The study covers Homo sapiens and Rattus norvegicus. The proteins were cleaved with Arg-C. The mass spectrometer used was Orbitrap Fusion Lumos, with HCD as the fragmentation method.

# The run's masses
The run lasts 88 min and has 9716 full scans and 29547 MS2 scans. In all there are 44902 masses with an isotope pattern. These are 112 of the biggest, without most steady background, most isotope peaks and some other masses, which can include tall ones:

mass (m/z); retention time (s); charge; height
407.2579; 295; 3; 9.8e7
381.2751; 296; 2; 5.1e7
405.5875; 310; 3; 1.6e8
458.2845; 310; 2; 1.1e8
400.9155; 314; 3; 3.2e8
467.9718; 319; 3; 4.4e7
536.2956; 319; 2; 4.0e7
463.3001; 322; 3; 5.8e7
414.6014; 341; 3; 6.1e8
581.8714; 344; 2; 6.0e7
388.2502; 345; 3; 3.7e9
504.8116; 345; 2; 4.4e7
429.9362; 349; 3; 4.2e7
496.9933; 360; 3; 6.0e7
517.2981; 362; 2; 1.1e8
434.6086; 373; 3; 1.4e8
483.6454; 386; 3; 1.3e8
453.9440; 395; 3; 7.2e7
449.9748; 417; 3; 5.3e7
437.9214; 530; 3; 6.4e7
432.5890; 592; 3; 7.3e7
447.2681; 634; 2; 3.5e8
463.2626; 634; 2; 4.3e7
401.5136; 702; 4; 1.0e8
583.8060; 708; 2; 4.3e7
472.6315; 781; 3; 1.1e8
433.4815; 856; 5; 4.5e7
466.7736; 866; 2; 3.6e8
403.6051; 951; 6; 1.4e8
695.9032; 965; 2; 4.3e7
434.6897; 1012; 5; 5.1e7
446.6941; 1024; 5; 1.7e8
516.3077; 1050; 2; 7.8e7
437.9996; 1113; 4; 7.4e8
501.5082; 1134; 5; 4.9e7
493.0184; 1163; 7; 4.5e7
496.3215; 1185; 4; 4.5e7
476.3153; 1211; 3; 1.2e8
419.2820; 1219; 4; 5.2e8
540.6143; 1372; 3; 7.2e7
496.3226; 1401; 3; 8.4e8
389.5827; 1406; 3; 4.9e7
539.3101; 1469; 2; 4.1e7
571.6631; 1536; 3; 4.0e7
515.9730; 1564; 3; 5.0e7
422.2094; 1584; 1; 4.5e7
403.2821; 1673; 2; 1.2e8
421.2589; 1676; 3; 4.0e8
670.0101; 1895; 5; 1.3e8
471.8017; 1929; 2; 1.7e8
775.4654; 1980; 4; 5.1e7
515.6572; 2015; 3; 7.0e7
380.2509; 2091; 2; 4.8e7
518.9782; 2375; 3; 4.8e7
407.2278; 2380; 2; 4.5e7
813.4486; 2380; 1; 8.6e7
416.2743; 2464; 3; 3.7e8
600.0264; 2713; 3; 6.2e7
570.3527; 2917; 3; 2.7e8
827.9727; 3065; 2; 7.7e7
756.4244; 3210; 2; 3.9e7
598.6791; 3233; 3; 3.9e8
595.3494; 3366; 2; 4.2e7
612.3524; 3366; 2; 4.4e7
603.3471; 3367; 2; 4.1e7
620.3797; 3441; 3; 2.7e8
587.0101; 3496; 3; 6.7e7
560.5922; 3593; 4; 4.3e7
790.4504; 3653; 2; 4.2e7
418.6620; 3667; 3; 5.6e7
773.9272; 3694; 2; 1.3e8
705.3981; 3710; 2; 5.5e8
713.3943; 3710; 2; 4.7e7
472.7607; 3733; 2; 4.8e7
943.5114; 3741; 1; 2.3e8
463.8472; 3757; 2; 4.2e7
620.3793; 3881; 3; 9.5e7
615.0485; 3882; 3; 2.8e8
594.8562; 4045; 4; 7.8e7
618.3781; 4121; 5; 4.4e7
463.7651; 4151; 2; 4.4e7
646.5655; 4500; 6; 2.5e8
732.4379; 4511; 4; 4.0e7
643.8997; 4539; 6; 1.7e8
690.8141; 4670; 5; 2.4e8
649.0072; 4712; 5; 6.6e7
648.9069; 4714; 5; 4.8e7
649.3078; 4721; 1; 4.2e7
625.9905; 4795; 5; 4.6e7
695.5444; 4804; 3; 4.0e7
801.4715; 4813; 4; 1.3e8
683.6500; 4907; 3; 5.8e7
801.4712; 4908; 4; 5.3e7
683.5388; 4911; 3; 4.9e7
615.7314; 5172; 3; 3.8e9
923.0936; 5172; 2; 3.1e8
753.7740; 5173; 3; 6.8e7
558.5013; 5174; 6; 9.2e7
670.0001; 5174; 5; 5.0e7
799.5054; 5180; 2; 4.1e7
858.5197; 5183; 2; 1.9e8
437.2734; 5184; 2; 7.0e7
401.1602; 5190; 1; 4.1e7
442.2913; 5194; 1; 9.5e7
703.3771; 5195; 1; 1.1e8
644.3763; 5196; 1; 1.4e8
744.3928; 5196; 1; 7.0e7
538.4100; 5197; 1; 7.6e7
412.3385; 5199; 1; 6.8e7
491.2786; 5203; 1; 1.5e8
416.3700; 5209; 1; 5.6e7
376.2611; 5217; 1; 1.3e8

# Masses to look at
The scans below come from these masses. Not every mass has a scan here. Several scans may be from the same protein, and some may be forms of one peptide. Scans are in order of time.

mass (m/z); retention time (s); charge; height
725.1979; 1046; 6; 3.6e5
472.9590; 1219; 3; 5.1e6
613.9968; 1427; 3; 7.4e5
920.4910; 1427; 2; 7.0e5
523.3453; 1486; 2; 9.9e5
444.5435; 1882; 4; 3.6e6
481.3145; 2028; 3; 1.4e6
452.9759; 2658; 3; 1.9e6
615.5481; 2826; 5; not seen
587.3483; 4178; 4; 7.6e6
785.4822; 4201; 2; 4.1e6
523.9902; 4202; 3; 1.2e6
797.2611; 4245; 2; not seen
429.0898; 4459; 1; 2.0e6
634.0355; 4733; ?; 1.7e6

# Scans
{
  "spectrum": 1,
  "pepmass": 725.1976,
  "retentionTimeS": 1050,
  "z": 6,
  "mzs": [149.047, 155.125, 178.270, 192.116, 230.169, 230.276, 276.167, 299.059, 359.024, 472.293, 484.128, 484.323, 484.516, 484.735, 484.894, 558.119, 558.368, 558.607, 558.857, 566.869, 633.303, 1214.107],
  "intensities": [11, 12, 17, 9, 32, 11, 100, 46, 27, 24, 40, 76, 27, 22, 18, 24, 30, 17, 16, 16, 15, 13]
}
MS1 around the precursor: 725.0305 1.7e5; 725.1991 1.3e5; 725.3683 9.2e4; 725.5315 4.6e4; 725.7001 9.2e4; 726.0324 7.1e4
Match: [+229.1629]-K[+229.1629]SPGDEDDK[+229.1629]DCK[+229.1629]EEENK[+229.1629]SSSEGGDAGNDTR via the M+1 peak
P(correct): 60%
Fragment matches:
mz,ion
230.17,whole tag
276.17,y2
472.29,b5^2+
633.30,y6

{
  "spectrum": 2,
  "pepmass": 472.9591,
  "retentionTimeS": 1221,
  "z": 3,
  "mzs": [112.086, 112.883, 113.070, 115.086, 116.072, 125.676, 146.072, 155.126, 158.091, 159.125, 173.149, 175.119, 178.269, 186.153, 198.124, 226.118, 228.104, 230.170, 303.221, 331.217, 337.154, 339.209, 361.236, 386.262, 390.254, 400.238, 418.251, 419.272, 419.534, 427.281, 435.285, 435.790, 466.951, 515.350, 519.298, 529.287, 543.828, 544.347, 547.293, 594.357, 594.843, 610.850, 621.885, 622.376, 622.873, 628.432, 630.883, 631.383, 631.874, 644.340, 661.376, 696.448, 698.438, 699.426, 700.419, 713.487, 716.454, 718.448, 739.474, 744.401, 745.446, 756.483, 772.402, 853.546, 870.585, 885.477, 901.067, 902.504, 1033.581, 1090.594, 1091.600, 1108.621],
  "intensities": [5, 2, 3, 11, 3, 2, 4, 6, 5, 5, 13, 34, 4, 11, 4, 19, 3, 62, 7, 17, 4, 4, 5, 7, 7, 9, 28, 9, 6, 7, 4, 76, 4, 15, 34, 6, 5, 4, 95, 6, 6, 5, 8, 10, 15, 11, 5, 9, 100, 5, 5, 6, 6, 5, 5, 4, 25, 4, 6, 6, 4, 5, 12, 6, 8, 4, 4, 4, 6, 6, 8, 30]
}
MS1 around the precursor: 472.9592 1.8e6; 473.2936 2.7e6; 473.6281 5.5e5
Match: [+229.1629]-TSEPQLK[+229.1629]R
P(correct): 99%
Fragment matches:
mz,ion
112.09,R-NH3 immonium
158.09,y1-NH3
175.12,y1
198.12,internal-PQ-CO
226.12,internal-PQ
230.17,whole tag
303.22,a1
331.22,b1
390.25,a2
400.24,b2-H2O
418.25,b2
427.28,y5-NH3^2+
435.79,y5^2+
466.95,parent-H2O^3+
515.35,y2-NH3
519.30,a3
529.29,b3-H2O
543.83,y7^2+
547.29,b3
621.89,b7^2+
628.43,y3-NH3
644.34,b4
756.48,y4-NH3
772.40,b5
853.55,y5-NH3
870.59,y5
885.48,b6

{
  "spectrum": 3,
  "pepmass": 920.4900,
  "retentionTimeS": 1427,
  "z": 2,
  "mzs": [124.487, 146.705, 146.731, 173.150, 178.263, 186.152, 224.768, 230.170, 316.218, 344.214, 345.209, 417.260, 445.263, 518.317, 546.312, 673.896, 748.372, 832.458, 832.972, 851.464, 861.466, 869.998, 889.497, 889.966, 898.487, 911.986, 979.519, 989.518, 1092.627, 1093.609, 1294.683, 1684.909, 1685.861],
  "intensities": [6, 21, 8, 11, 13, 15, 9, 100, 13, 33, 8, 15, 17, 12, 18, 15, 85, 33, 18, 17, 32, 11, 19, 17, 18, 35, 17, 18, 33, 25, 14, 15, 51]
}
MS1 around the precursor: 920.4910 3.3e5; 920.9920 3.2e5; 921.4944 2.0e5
Match: [+229.1629]-NTTSDLQK[+229.1629]TSEGT
P(correct): 99%
Fragment matches:
mz,ion
230.17,whole tag
316.22,a1
344.21,b1
417.26,a2
445.26,b2
518.32,a3
546.31,b3
673.90,b8^2+
748.37,b5
832.46,b11^2+
851.46,y6
861.47,b6
911.99,parent-NH3^2+
979.52,y7
989.52,b7
1092.63,y8
1294.68,y10

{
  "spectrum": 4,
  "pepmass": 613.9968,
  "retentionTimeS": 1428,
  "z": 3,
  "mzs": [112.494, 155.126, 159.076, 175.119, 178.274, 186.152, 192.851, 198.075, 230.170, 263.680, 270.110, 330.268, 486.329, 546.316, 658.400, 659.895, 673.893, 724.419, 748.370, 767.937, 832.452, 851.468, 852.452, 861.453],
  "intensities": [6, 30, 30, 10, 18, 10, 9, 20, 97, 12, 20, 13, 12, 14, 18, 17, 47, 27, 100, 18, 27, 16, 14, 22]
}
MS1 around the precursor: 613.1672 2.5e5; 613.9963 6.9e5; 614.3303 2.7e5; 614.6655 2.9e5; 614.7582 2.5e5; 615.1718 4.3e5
The same neutral mass as scan 3, in a different charge state and at about the same time. The peaks in common include scan 3's b3, b5, b6, b8^2+, b11^2+ and y6.
Match: [+229.1629]-NTTSDLQK[+229.1629]TSEGT
P(correct): 99%
Fragment matches:
mz,ion
159.08,y2-H2O
230.17,whole tag
486.33,internal-QK[+229.1629]
546.32,b3
673.89,b8^2+
724.42,b9^2+
748.37,b5
767.94,b10^2+
832.45,b11^2+
851.47,y6
852.45,b12-NH3^2+
861.45,b6

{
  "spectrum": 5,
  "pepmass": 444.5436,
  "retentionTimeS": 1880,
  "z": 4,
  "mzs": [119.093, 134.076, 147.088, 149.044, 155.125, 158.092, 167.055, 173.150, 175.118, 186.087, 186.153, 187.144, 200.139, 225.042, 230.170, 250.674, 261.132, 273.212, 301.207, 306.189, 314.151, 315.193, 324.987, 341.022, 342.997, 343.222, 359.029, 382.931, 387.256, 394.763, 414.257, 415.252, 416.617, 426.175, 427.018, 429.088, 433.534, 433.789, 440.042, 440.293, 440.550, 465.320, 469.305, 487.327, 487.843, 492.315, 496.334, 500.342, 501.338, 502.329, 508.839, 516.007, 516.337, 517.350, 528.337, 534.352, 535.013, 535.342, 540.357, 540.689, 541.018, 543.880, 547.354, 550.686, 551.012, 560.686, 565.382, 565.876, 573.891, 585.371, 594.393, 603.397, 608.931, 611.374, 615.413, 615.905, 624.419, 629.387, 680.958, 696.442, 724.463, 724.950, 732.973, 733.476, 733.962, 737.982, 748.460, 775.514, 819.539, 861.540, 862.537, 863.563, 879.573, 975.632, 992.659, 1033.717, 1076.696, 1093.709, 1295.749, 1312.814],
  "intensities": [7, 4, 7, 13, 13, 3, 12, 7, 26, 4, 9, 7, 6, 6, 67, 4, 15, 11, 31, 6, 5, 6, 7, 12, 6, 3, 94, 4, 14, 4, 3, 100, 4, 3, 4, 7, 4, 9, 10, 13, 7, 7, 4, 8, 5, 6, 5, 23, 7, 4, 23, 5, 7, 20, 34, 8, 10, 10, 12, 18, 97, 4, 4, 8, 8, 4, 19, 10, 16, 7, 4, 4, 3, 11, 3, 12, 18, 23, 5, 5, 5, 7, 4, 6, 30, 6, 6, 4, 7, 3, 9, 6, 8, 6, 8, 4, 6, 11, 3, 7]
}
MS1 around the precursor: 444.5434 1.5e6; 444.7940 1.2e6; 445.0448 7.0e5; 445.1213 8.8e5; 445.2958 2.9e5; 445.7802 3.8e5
Match: [+229.1629]-ANITLSGK[+229.1629]K[+229.1629]R
P(correct): 99%
Fragment matches:
mz,ion
158.09,y1-NH3
175.12,y1
230.17,whole tag
273.21,a1
301.21,b1
382.93,y6^3+
387.26,a2
415.25,b2
416.62,y7^3+
440.04,parent-H2O^4+
440.29,parent-NH3^4+
465.32,y4-NH3^2+
500.34,a3
508.84,y5-NH3^2+
517.35,y5^2+
528.34,b3
534.35,b9^3+
565.38,y6-NH3^2+
573.89,y6^2+
611.37,b4-H2O
615.41,y7-H2O^2+
615.91,y7-NH3^2+
624.42,y7^2+
629.39,b4
680.96,y8^2+
724.46,b5-H2O
737.98,y9^2+

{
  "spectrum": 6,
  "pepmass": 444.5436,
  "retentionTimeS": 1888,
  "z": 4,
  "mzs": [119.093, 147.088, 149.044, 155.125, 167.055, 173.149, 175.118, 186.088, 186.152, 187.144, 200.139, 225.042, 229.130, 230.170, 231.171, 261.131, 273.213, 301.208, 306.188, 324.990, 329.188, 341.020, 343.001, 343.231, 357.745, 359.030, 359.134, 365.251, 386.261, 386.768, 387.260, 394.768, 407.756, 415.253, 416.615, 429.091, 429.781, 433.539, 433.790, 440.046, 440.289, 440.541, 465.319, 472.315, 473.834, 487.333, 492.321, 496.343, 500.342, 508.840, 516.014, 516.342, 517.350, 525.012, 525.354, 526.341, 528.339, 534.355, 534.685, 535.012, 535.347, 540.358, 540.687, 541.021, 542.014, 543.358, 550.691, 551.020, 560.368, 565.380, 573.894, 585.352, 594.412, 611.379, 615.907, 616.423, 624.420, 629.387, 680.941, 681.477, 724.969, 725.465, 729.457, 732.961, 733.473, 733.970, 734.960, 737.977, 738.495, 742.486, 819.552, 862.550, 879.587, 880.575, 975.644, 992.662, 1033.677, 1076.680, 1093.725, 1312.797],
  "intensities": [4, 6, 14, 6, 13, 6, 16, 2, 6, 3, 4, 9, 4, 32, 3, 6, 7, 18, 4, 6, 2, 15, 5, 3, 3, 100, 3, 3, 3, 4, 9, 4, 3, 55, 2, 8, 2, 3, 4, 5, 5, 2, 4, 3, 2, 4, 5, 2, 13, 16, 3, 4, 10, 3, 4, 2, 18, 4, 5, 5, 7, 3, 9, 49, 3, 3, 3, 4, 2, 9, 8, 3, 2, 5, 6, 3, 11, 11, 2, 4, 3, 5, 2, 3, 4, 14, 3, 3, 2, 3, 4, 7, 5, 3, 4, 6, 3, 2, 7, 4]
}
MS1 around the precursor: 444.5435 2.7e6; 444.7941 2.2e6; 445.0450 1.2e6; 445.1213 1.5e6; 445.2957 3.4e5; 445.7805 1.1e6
The same precursor as scan 5 and at about the same time. The peaks in common include that scan's b4, b9^3+, y1, y5^2+, y6^2+, y7^2+, y7^3+ and y9^2+.
Match: [+229.1629]-ANITLSGK[+229.1629]K[+229.1629]R
P(correct): 99%
Fragment matches:
mz,ion
175.12,y1
230.17,whole tag
273.21,a1
301.21,b1
387.26,a2
415.25,b2
416.62,y7^3+
440.05,parent-H2O^4+
440.29,parent-NH3^4+
440.54,parent-NH3^4+ iso1
465.32,y4-NH3^2+
473.83,y4^2+
492.32,y9^3+
500.34,a3
508.84,y5-NH3^2+
517.35,y5^2+
528.34,b3
534.36,b9^3+
534.69,b9^3+ iso1
565.38,y6-NH3^2+
573.89,y6^2+
611.38,b4-H2O
615.91,y7-NH3^2+
624.42,y7^2+
629.39,b4
729.46,y9-NH3^2+
737.98,y9^2+
1033.68,y5

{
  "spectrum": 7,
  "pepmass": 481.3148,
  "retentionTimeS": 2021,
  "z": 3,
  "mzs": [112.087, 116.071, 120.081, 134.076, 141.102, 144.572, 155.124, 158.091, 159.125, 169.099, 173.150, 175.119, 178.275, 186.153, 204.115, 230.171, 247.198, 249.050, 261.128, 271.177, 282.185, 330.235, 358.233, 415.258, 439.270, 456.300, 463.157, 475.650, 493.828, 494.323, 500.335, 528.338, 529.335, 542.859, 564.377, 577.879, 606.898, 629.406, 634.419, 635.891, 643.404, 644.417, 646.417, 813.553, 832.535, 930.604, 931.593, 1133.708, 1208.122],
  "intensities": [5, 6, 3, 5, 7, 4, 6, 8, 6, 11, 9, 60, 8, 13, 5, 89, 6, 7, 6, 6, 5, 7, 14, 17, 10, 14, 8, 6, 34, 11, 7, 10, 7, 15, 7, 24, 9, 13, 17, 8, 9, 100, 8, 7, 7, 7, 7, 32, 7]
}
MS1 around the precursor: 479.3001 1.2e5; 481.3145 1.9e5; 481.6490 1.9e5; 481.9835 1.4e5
Match: [+229.1629]-QK[+229.1629]LASAPLR
P(correct): 95%
Fragment matches:
mz,ion
112.09,R-NH3 immonium
158.09,y1-NH3
175.12,y1
230.17,whole tag
271.18,y2-NH3
282.19,internal-APL
330.24,a1
358.23,b1
439.27,y4-NH3
456.30,y4
475.65,parent-NH3^3+
493.83,b5^2+
529.34,b6^2+
542.86,y8^2+
577.88,b7^2+
634.42,b8^2+

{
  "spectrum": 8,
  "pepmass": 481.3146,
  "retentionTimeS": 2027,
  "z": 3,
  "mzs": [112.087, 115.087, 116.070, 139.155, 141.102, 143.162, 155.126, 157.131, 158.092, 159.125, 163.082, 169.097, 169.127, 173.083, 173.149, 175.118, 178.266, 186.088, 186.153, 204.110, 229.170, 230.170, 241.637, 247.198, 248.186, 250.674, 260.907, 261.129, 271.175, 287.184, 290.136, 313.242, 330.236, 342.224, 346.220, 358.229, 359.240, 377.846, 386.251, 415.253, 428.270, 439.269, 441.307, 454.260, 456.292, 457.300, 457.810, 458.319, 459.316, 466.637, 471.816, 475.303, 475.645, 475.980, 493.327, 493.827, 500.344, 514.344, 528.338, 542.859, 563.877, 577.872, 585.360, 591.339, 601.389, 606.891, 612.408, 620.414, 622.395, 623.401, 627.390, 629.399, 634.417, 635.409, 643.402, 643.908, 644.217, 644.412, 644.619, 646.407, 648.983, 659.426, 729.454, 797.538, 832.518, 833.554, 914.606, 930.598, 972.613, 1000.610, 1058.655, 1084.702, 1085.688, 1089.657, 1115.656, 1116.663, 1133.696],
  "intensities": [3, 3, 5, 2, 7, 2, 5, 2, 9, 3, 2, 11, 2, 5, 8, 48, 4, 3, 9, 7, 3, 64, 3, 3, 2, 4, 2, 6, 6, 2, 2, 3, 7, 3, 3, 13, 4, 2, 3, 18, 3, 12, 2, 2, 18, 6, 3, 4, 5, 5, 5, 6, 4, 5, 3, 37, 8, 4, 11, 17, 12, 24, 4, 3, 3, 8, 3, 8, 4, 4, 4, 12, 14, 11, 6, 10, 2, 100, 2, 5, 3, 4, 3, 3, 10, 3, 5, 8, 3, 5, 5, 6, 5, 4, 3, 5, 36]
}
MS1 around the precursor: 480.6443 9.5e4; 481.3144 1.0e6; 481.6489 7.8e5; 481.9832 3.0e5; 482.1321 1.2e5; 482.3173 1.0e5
Same precursor as scan 7 and at about the same time. The peaks in common include that scan's b1, b5^2+, b7^2+, b8^2+, y1, y4 and y8^2+.
Match: [+229.1629]-QK[+229.1629]LASAPLR
P(correct): 70%
Fragment matches:
mz,ion
112.09,R-NH3 immonium
158.09,y1-NH3
175.12,y1
230.17,whole tag
271.18,y2-NH3
330.24,a1
358.23,b1
439.27,y4-NH3
441.31,b4-H2O^2+
456.29,y4
475.30,parent-H2O^3+
475.65,parent-NH3^3+
475.98,parent-NH3^3+ iso1
493.83,b5^2+
542.86,y8^2+
577.87,b7^2+
634.42,b8^2+
1084.70,y8

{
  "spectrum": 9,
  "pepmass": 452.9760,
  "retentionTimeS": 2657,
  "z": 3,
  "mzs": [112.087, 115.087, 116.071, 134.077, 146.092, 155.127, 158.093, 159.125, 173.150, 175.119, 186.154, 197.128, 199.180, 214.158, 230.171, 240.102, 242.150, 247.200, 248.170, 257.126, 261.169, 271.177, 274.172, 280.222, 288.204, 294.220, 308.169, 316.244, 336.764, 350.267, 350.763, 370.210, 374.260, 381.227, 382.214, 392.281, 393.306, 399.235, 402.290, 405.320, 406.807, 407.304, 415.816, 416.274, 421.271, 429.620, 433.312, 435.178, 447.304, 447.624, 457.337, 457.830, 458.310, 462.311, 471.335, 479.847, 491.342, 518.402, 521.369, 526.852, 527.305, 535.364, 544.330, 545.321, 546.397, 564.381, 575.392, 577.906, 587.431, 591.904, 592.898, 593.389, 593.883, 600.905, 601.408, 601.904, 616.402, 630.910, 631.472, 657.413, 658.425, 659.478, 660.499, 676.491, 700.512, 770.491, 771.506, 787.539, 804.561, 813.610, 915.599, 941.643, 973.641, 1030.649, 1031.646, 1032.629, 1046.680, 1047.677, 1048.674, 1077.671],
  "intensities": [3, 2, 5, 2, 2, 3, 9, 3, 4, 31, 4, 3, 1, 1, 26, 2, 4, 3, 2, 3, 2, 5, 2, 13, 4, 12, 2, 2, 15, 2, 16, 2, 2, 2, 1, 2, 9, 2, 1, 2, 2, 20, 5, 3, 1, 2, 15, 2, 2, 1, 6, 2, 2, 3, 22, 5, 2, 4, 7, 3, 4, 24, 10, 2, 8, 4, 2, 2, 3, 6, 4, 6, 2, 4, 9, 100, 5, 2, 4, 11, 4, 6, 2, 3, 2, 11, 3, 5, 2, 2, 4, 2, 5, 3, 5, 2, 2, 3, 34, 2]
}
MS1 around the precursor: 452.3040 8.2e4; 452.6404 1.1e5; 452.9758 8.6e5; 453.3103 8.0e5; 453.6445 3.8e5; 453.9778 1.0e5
Match: [+229.1629]-K[+229.1629]LLQQIR
P(correct): 30%
Runners-up: [+229.1629]-K[+229.1629]ILQQLR (30%); [+229.1629]-K[+229.1629]LIQQLR (30%)
Fragment matches, assuming the first:
mz,ion
112.09,R-NH3 immonium
158.09,y1-NH3
175.12,y1
230.17,whole tag
271.18,y2-NH3
288.20,y2
294.22,b1^2+
350.76,b2^2+
370.21,internal-LQQ
399.24,y3-NH3
407.30,b3^2+
447.30,parent-NH3^3+
471.34,b4^2+
526.85,b5-NH3^2+
527.31,y4-NH3
535.36,b5^2+
544.33,y4
587.43,b1
591.90,b6^2+
657.41,y5
700.51,b2
770.49,y6
813.61,b3
941.64,b4

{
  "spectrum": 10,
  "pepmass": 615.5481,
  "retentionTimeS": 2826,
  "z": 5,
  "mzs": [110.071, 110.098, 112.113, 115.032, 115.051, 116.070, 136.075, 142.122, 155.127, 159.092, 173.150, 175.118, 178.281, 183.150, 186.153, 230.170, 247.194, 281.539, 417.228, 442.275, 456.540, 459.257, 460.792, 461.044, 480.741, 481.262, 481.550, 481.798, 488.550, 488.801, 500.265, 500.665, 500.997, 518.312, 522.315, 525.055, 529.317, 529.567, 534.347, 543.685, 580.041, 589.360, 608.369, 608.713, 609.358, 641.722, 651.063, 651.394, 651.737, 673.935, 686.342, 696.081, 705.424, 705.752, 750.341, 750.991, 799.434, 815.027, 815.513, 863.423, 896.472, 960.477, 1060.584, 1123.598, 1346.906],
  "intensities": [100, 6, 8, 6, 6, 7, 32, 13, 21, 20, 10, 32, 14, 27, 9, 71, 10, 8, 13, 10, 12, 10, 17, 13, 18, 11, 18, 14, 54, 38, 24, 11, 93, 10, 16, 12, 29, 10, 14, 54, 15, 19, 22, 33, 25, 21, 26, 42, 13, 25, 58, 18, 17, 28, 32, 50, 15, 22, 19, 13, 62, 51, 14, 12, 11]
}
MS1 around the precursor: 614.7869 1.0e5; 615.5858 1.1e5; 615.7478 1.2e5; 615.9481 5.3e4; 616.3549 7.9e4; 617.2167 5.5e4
Match: [+229.1629]-NK[+229.1629]K[+229.1629]TLLDQHGQYPIWM[+15.9949]NQR
P(correct): 98%
Fragment matches:
mz,ion
110.07,H immonium
136.08,Y immonium
159.09,W immonium
175.12,y1
230.17,whole tag
417.23,y3
480.74,y7^2+
501.00,b7^3+
543.69,b8^3+
589.36,b9^3+
608.37,b10^3+
651.06,b11^3+
651.39,b11^3+ iso1
686.34,y5-CH4SO
705.42,b12^3+
705.75,b12^3+ iso1
750.34,y5
750.99,b7^2+
815.03,b8^2+
863.42,y6
896.47,y7-CH4SO
960.48,y7

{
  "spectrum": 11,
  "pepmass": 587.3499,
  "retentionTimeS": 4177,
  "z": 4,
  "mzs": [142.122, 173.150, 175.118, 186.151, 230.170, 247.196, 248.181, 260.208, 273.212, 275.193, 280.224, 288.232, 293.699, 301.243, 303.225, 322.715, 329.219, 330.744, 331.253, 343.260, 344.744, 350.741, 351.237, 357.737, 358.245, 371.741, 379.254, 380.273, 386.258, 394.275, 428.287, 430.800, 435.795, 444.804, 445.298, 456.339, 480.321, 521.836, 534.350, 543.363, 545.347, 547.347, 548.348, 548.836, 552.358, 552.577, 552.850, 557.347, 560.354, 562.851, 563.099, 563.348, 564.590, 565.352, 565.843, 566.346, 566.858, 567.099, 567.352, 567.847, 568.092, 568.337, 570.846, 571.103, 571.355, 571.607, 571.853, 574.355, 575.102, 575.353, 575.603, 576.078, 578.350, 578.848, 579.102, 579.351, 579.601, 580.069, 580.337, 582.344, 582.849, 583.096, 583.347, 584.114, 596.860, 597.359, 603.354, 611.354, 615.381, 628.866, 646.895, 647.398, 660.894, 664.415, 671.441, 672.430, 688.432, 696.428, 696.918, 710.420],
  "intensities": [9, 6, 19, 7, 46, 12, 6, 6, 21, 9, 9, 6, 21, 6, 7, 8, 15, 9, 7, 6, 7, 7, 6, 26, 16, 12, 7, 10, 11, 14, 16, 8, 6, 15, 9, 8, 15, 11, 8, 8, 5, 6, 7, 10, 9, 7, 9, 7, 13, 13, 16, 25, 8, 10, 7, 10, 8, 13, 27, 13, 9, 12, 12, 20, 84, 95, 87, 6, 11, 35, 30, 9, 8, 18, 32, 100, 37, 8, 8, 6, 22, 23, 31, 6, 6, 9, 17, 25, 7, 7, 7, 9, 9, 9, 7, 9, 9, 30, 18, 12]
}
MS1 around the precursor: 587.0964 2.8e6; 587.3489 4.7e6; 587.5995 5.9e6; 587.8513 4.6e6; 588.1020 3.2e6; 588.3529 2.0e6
Match: unknown

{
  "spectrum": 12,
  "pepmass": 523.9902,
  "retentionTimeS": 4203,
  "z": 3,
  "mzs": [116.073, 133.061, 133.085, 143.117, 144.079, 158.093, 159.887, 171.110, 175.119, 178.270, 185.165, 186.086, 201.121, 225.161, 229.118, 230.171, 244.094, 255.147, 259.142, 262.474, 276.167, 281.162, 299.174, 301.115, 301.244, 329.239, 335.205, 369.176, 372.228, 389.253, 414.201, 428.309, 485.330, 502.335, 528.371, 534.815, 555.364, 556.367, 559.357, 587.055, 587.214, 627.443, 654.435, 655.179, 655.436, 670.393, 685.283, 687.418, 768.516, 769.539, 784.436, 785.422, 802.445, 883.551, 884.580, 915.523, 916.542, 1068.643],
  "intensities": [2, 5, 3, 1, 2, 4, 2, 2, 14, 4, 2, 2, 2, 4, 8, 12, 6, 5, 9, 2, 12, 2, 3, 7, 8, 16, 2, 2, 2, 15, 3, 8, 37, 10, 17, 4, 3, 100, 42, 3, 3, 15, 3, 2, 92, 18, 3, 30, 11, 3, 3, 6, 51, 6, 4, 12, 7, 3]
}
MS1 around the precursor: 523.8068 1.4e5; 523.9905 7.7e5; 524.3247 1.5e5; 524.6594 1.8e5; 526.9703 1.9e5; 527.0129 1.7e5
Match: [+229.1629]-VVGAVIDQGLITR
P(correct): 99%
Fragment matches:
mz,ion
158.09,y1-NH3
175.12,y1
229.12,internal-ID
230.17,whole tag
244.09,internal-DQ
259.14,y2-NH3
276.17,y2
299.17,internal-QGL
301.12,internal-DQG
301.24,a1
329.24,b1
335.21,y6-H2O^2+
372.23,y3-NH3
389.25,y3
414.20,internal-IDQG
428.31,b2
485.33,b3
502.34,y4
528.37,a4
534.82,y10-NH3^2+
556.37,b4
559.36,y5
627.44,a5
655.44,b5
670.39,y6-NH3
687.42,y6
768.52,b6
784.44,y7-H2O
785.42,y7-NH3
802.45,y7
883.55,b7
915.52,y8

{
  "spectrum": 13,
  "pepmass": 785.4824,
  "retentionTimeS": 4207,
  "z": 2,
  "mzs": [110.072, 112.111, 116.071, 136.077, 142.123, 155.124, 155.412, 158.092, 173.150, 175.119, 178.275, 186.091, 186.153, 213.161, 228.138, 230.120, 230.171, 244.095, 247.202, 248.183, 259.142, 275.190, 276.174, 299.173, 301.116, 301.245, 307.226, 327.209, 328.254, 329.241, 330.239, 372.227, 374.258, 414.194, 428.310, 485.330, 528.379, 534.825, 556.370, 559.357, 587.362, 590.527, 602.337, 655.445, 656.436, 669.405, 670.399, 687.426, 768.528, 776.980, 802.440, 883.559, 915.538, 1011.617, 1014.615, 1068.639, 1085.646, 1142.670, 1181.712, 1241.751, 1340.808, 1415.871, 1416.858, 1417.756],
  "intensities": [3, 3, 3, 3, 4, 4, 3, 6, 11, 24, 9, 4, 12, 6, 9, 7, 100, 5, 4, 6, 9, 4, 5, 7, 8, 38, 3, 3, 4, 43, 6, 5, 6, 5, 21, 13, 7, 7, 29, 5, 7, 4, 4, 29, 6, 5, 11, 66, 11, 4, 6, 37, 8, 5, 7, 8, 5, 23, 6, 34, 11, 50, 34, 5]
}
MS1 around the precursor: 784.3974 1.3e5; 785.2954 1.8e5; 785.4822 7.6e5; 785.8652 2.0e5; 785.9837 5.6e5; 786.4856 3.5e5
The same neutral mass as scan 12, at another charge and at about the same time. Shared peaks include that scan's b6, b7, y1, y2, y5, y6, y7 and y8.
Match: [+229.1629]-VVGAVIDQGLITR
P(correct): 99%
Fragment matches:
mz,ion
158.09,y1-NH3
175.12,y1
186.09,internal-QG
213.16,internal-VI
228.14,internal-VGA
230.17,whole tag
244.10,internal-DQ
259.14,y2-NH3
276.17,y2
299.17,internal-QGL
301.12,internal-DQG
301.25,a1
327.21,internal-VGAV
329.24,b1
372.23,y3-NH3
428.31,b2
485.33,b3
528.38,a4
556.37,b4
559.36,y5
655.45,b5
669.41,y6-H2O
670.40,y6-NH3
687.43,y6
768.53,b6
776.98,parent-NH3^2+
802.44,y7
883.56,b7
915.54,y8
1011.62,b8
1014.62,y9
1068.64,b9
1085.65,y10
1142.67,y11
1181.71,b10
1241.75,y12

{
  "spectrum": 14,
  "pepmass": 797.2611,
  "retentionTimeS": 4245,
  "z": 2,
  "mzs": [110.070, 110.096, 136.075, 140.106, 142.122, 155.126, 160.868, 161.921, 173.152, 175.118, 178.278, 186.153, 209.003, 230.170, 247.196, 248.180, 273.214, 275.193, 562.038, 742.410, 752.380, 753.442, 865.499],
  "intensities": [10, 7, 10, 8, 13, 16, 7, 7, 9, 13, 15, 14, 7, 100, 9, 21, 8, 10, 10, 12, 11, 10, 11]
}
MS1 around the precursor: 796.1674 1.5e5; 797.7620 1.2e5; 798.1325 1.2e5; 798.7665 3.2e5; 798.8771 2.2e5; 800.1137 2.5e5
Match: unidentified

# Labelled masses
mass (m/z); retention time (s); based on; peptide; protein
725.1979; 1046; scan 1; [+229.1629]-K[+229.1629]SPGDEDDK[+229.1629]DCK[+229.1629]EEENK[+229.1629]SSSEGGDAGNDTR via the M+1 peak (uncertain); HDGFL3, if the peptide is right
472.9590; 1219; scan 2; [+229.1629]-TSEPQLK[+229.1629]R; C11orf98
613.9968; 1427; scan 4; [+229.1629]-NTTSDLQK[+229.1629]TSEGT; HDGFL3
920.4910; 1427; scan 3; [+229.1629]-NTTSDLQK[+229.1629]TSEGT; HDGFL3
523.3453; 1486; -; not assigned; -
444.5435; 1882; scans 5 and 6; [+229.1629]-ANITLSGK[+229.1629]K[+229.1629]R; C11orf98
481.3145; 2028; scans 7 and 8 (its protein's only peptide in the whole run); [+229.1629]-QK[+229.1629]LASAPLR; ESPL1 (rests on one peptide)
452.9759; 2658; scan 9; [+229.1629]-K[+229.1629]LLQQIR (I or L uncertain); C11orf98 (or a close relative)
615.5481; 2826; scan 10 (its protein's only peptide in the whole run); [+229.1629]-NK[+229.1629]K[+229.1629]TLLDQHGQYPIWM[+15.9949]NQR; LLPH (rests on one peptide)
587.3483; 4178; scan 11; not assigned; -
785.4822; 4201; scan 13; [+229.1629]-VVGAVIDQGLITR; C11orf98
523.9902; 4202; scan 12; [+229.1629]-VVGAVIDQGLITR; C11orf98
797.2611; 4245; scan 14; not assigned; -
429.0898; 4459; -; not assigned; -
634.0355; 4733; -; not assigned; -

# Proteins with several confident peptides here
- Scans 2, 5, 6, 9, 12 and 13: 4 peptides of Uncharacterized protein C11orf98 (C11orf98, E9PRG8, Homo sapiens). These scans cover residues 36-48, 60-69, 71-77 and 97-104 of its 123 residues. 1 of the peptides could also come from a close relative.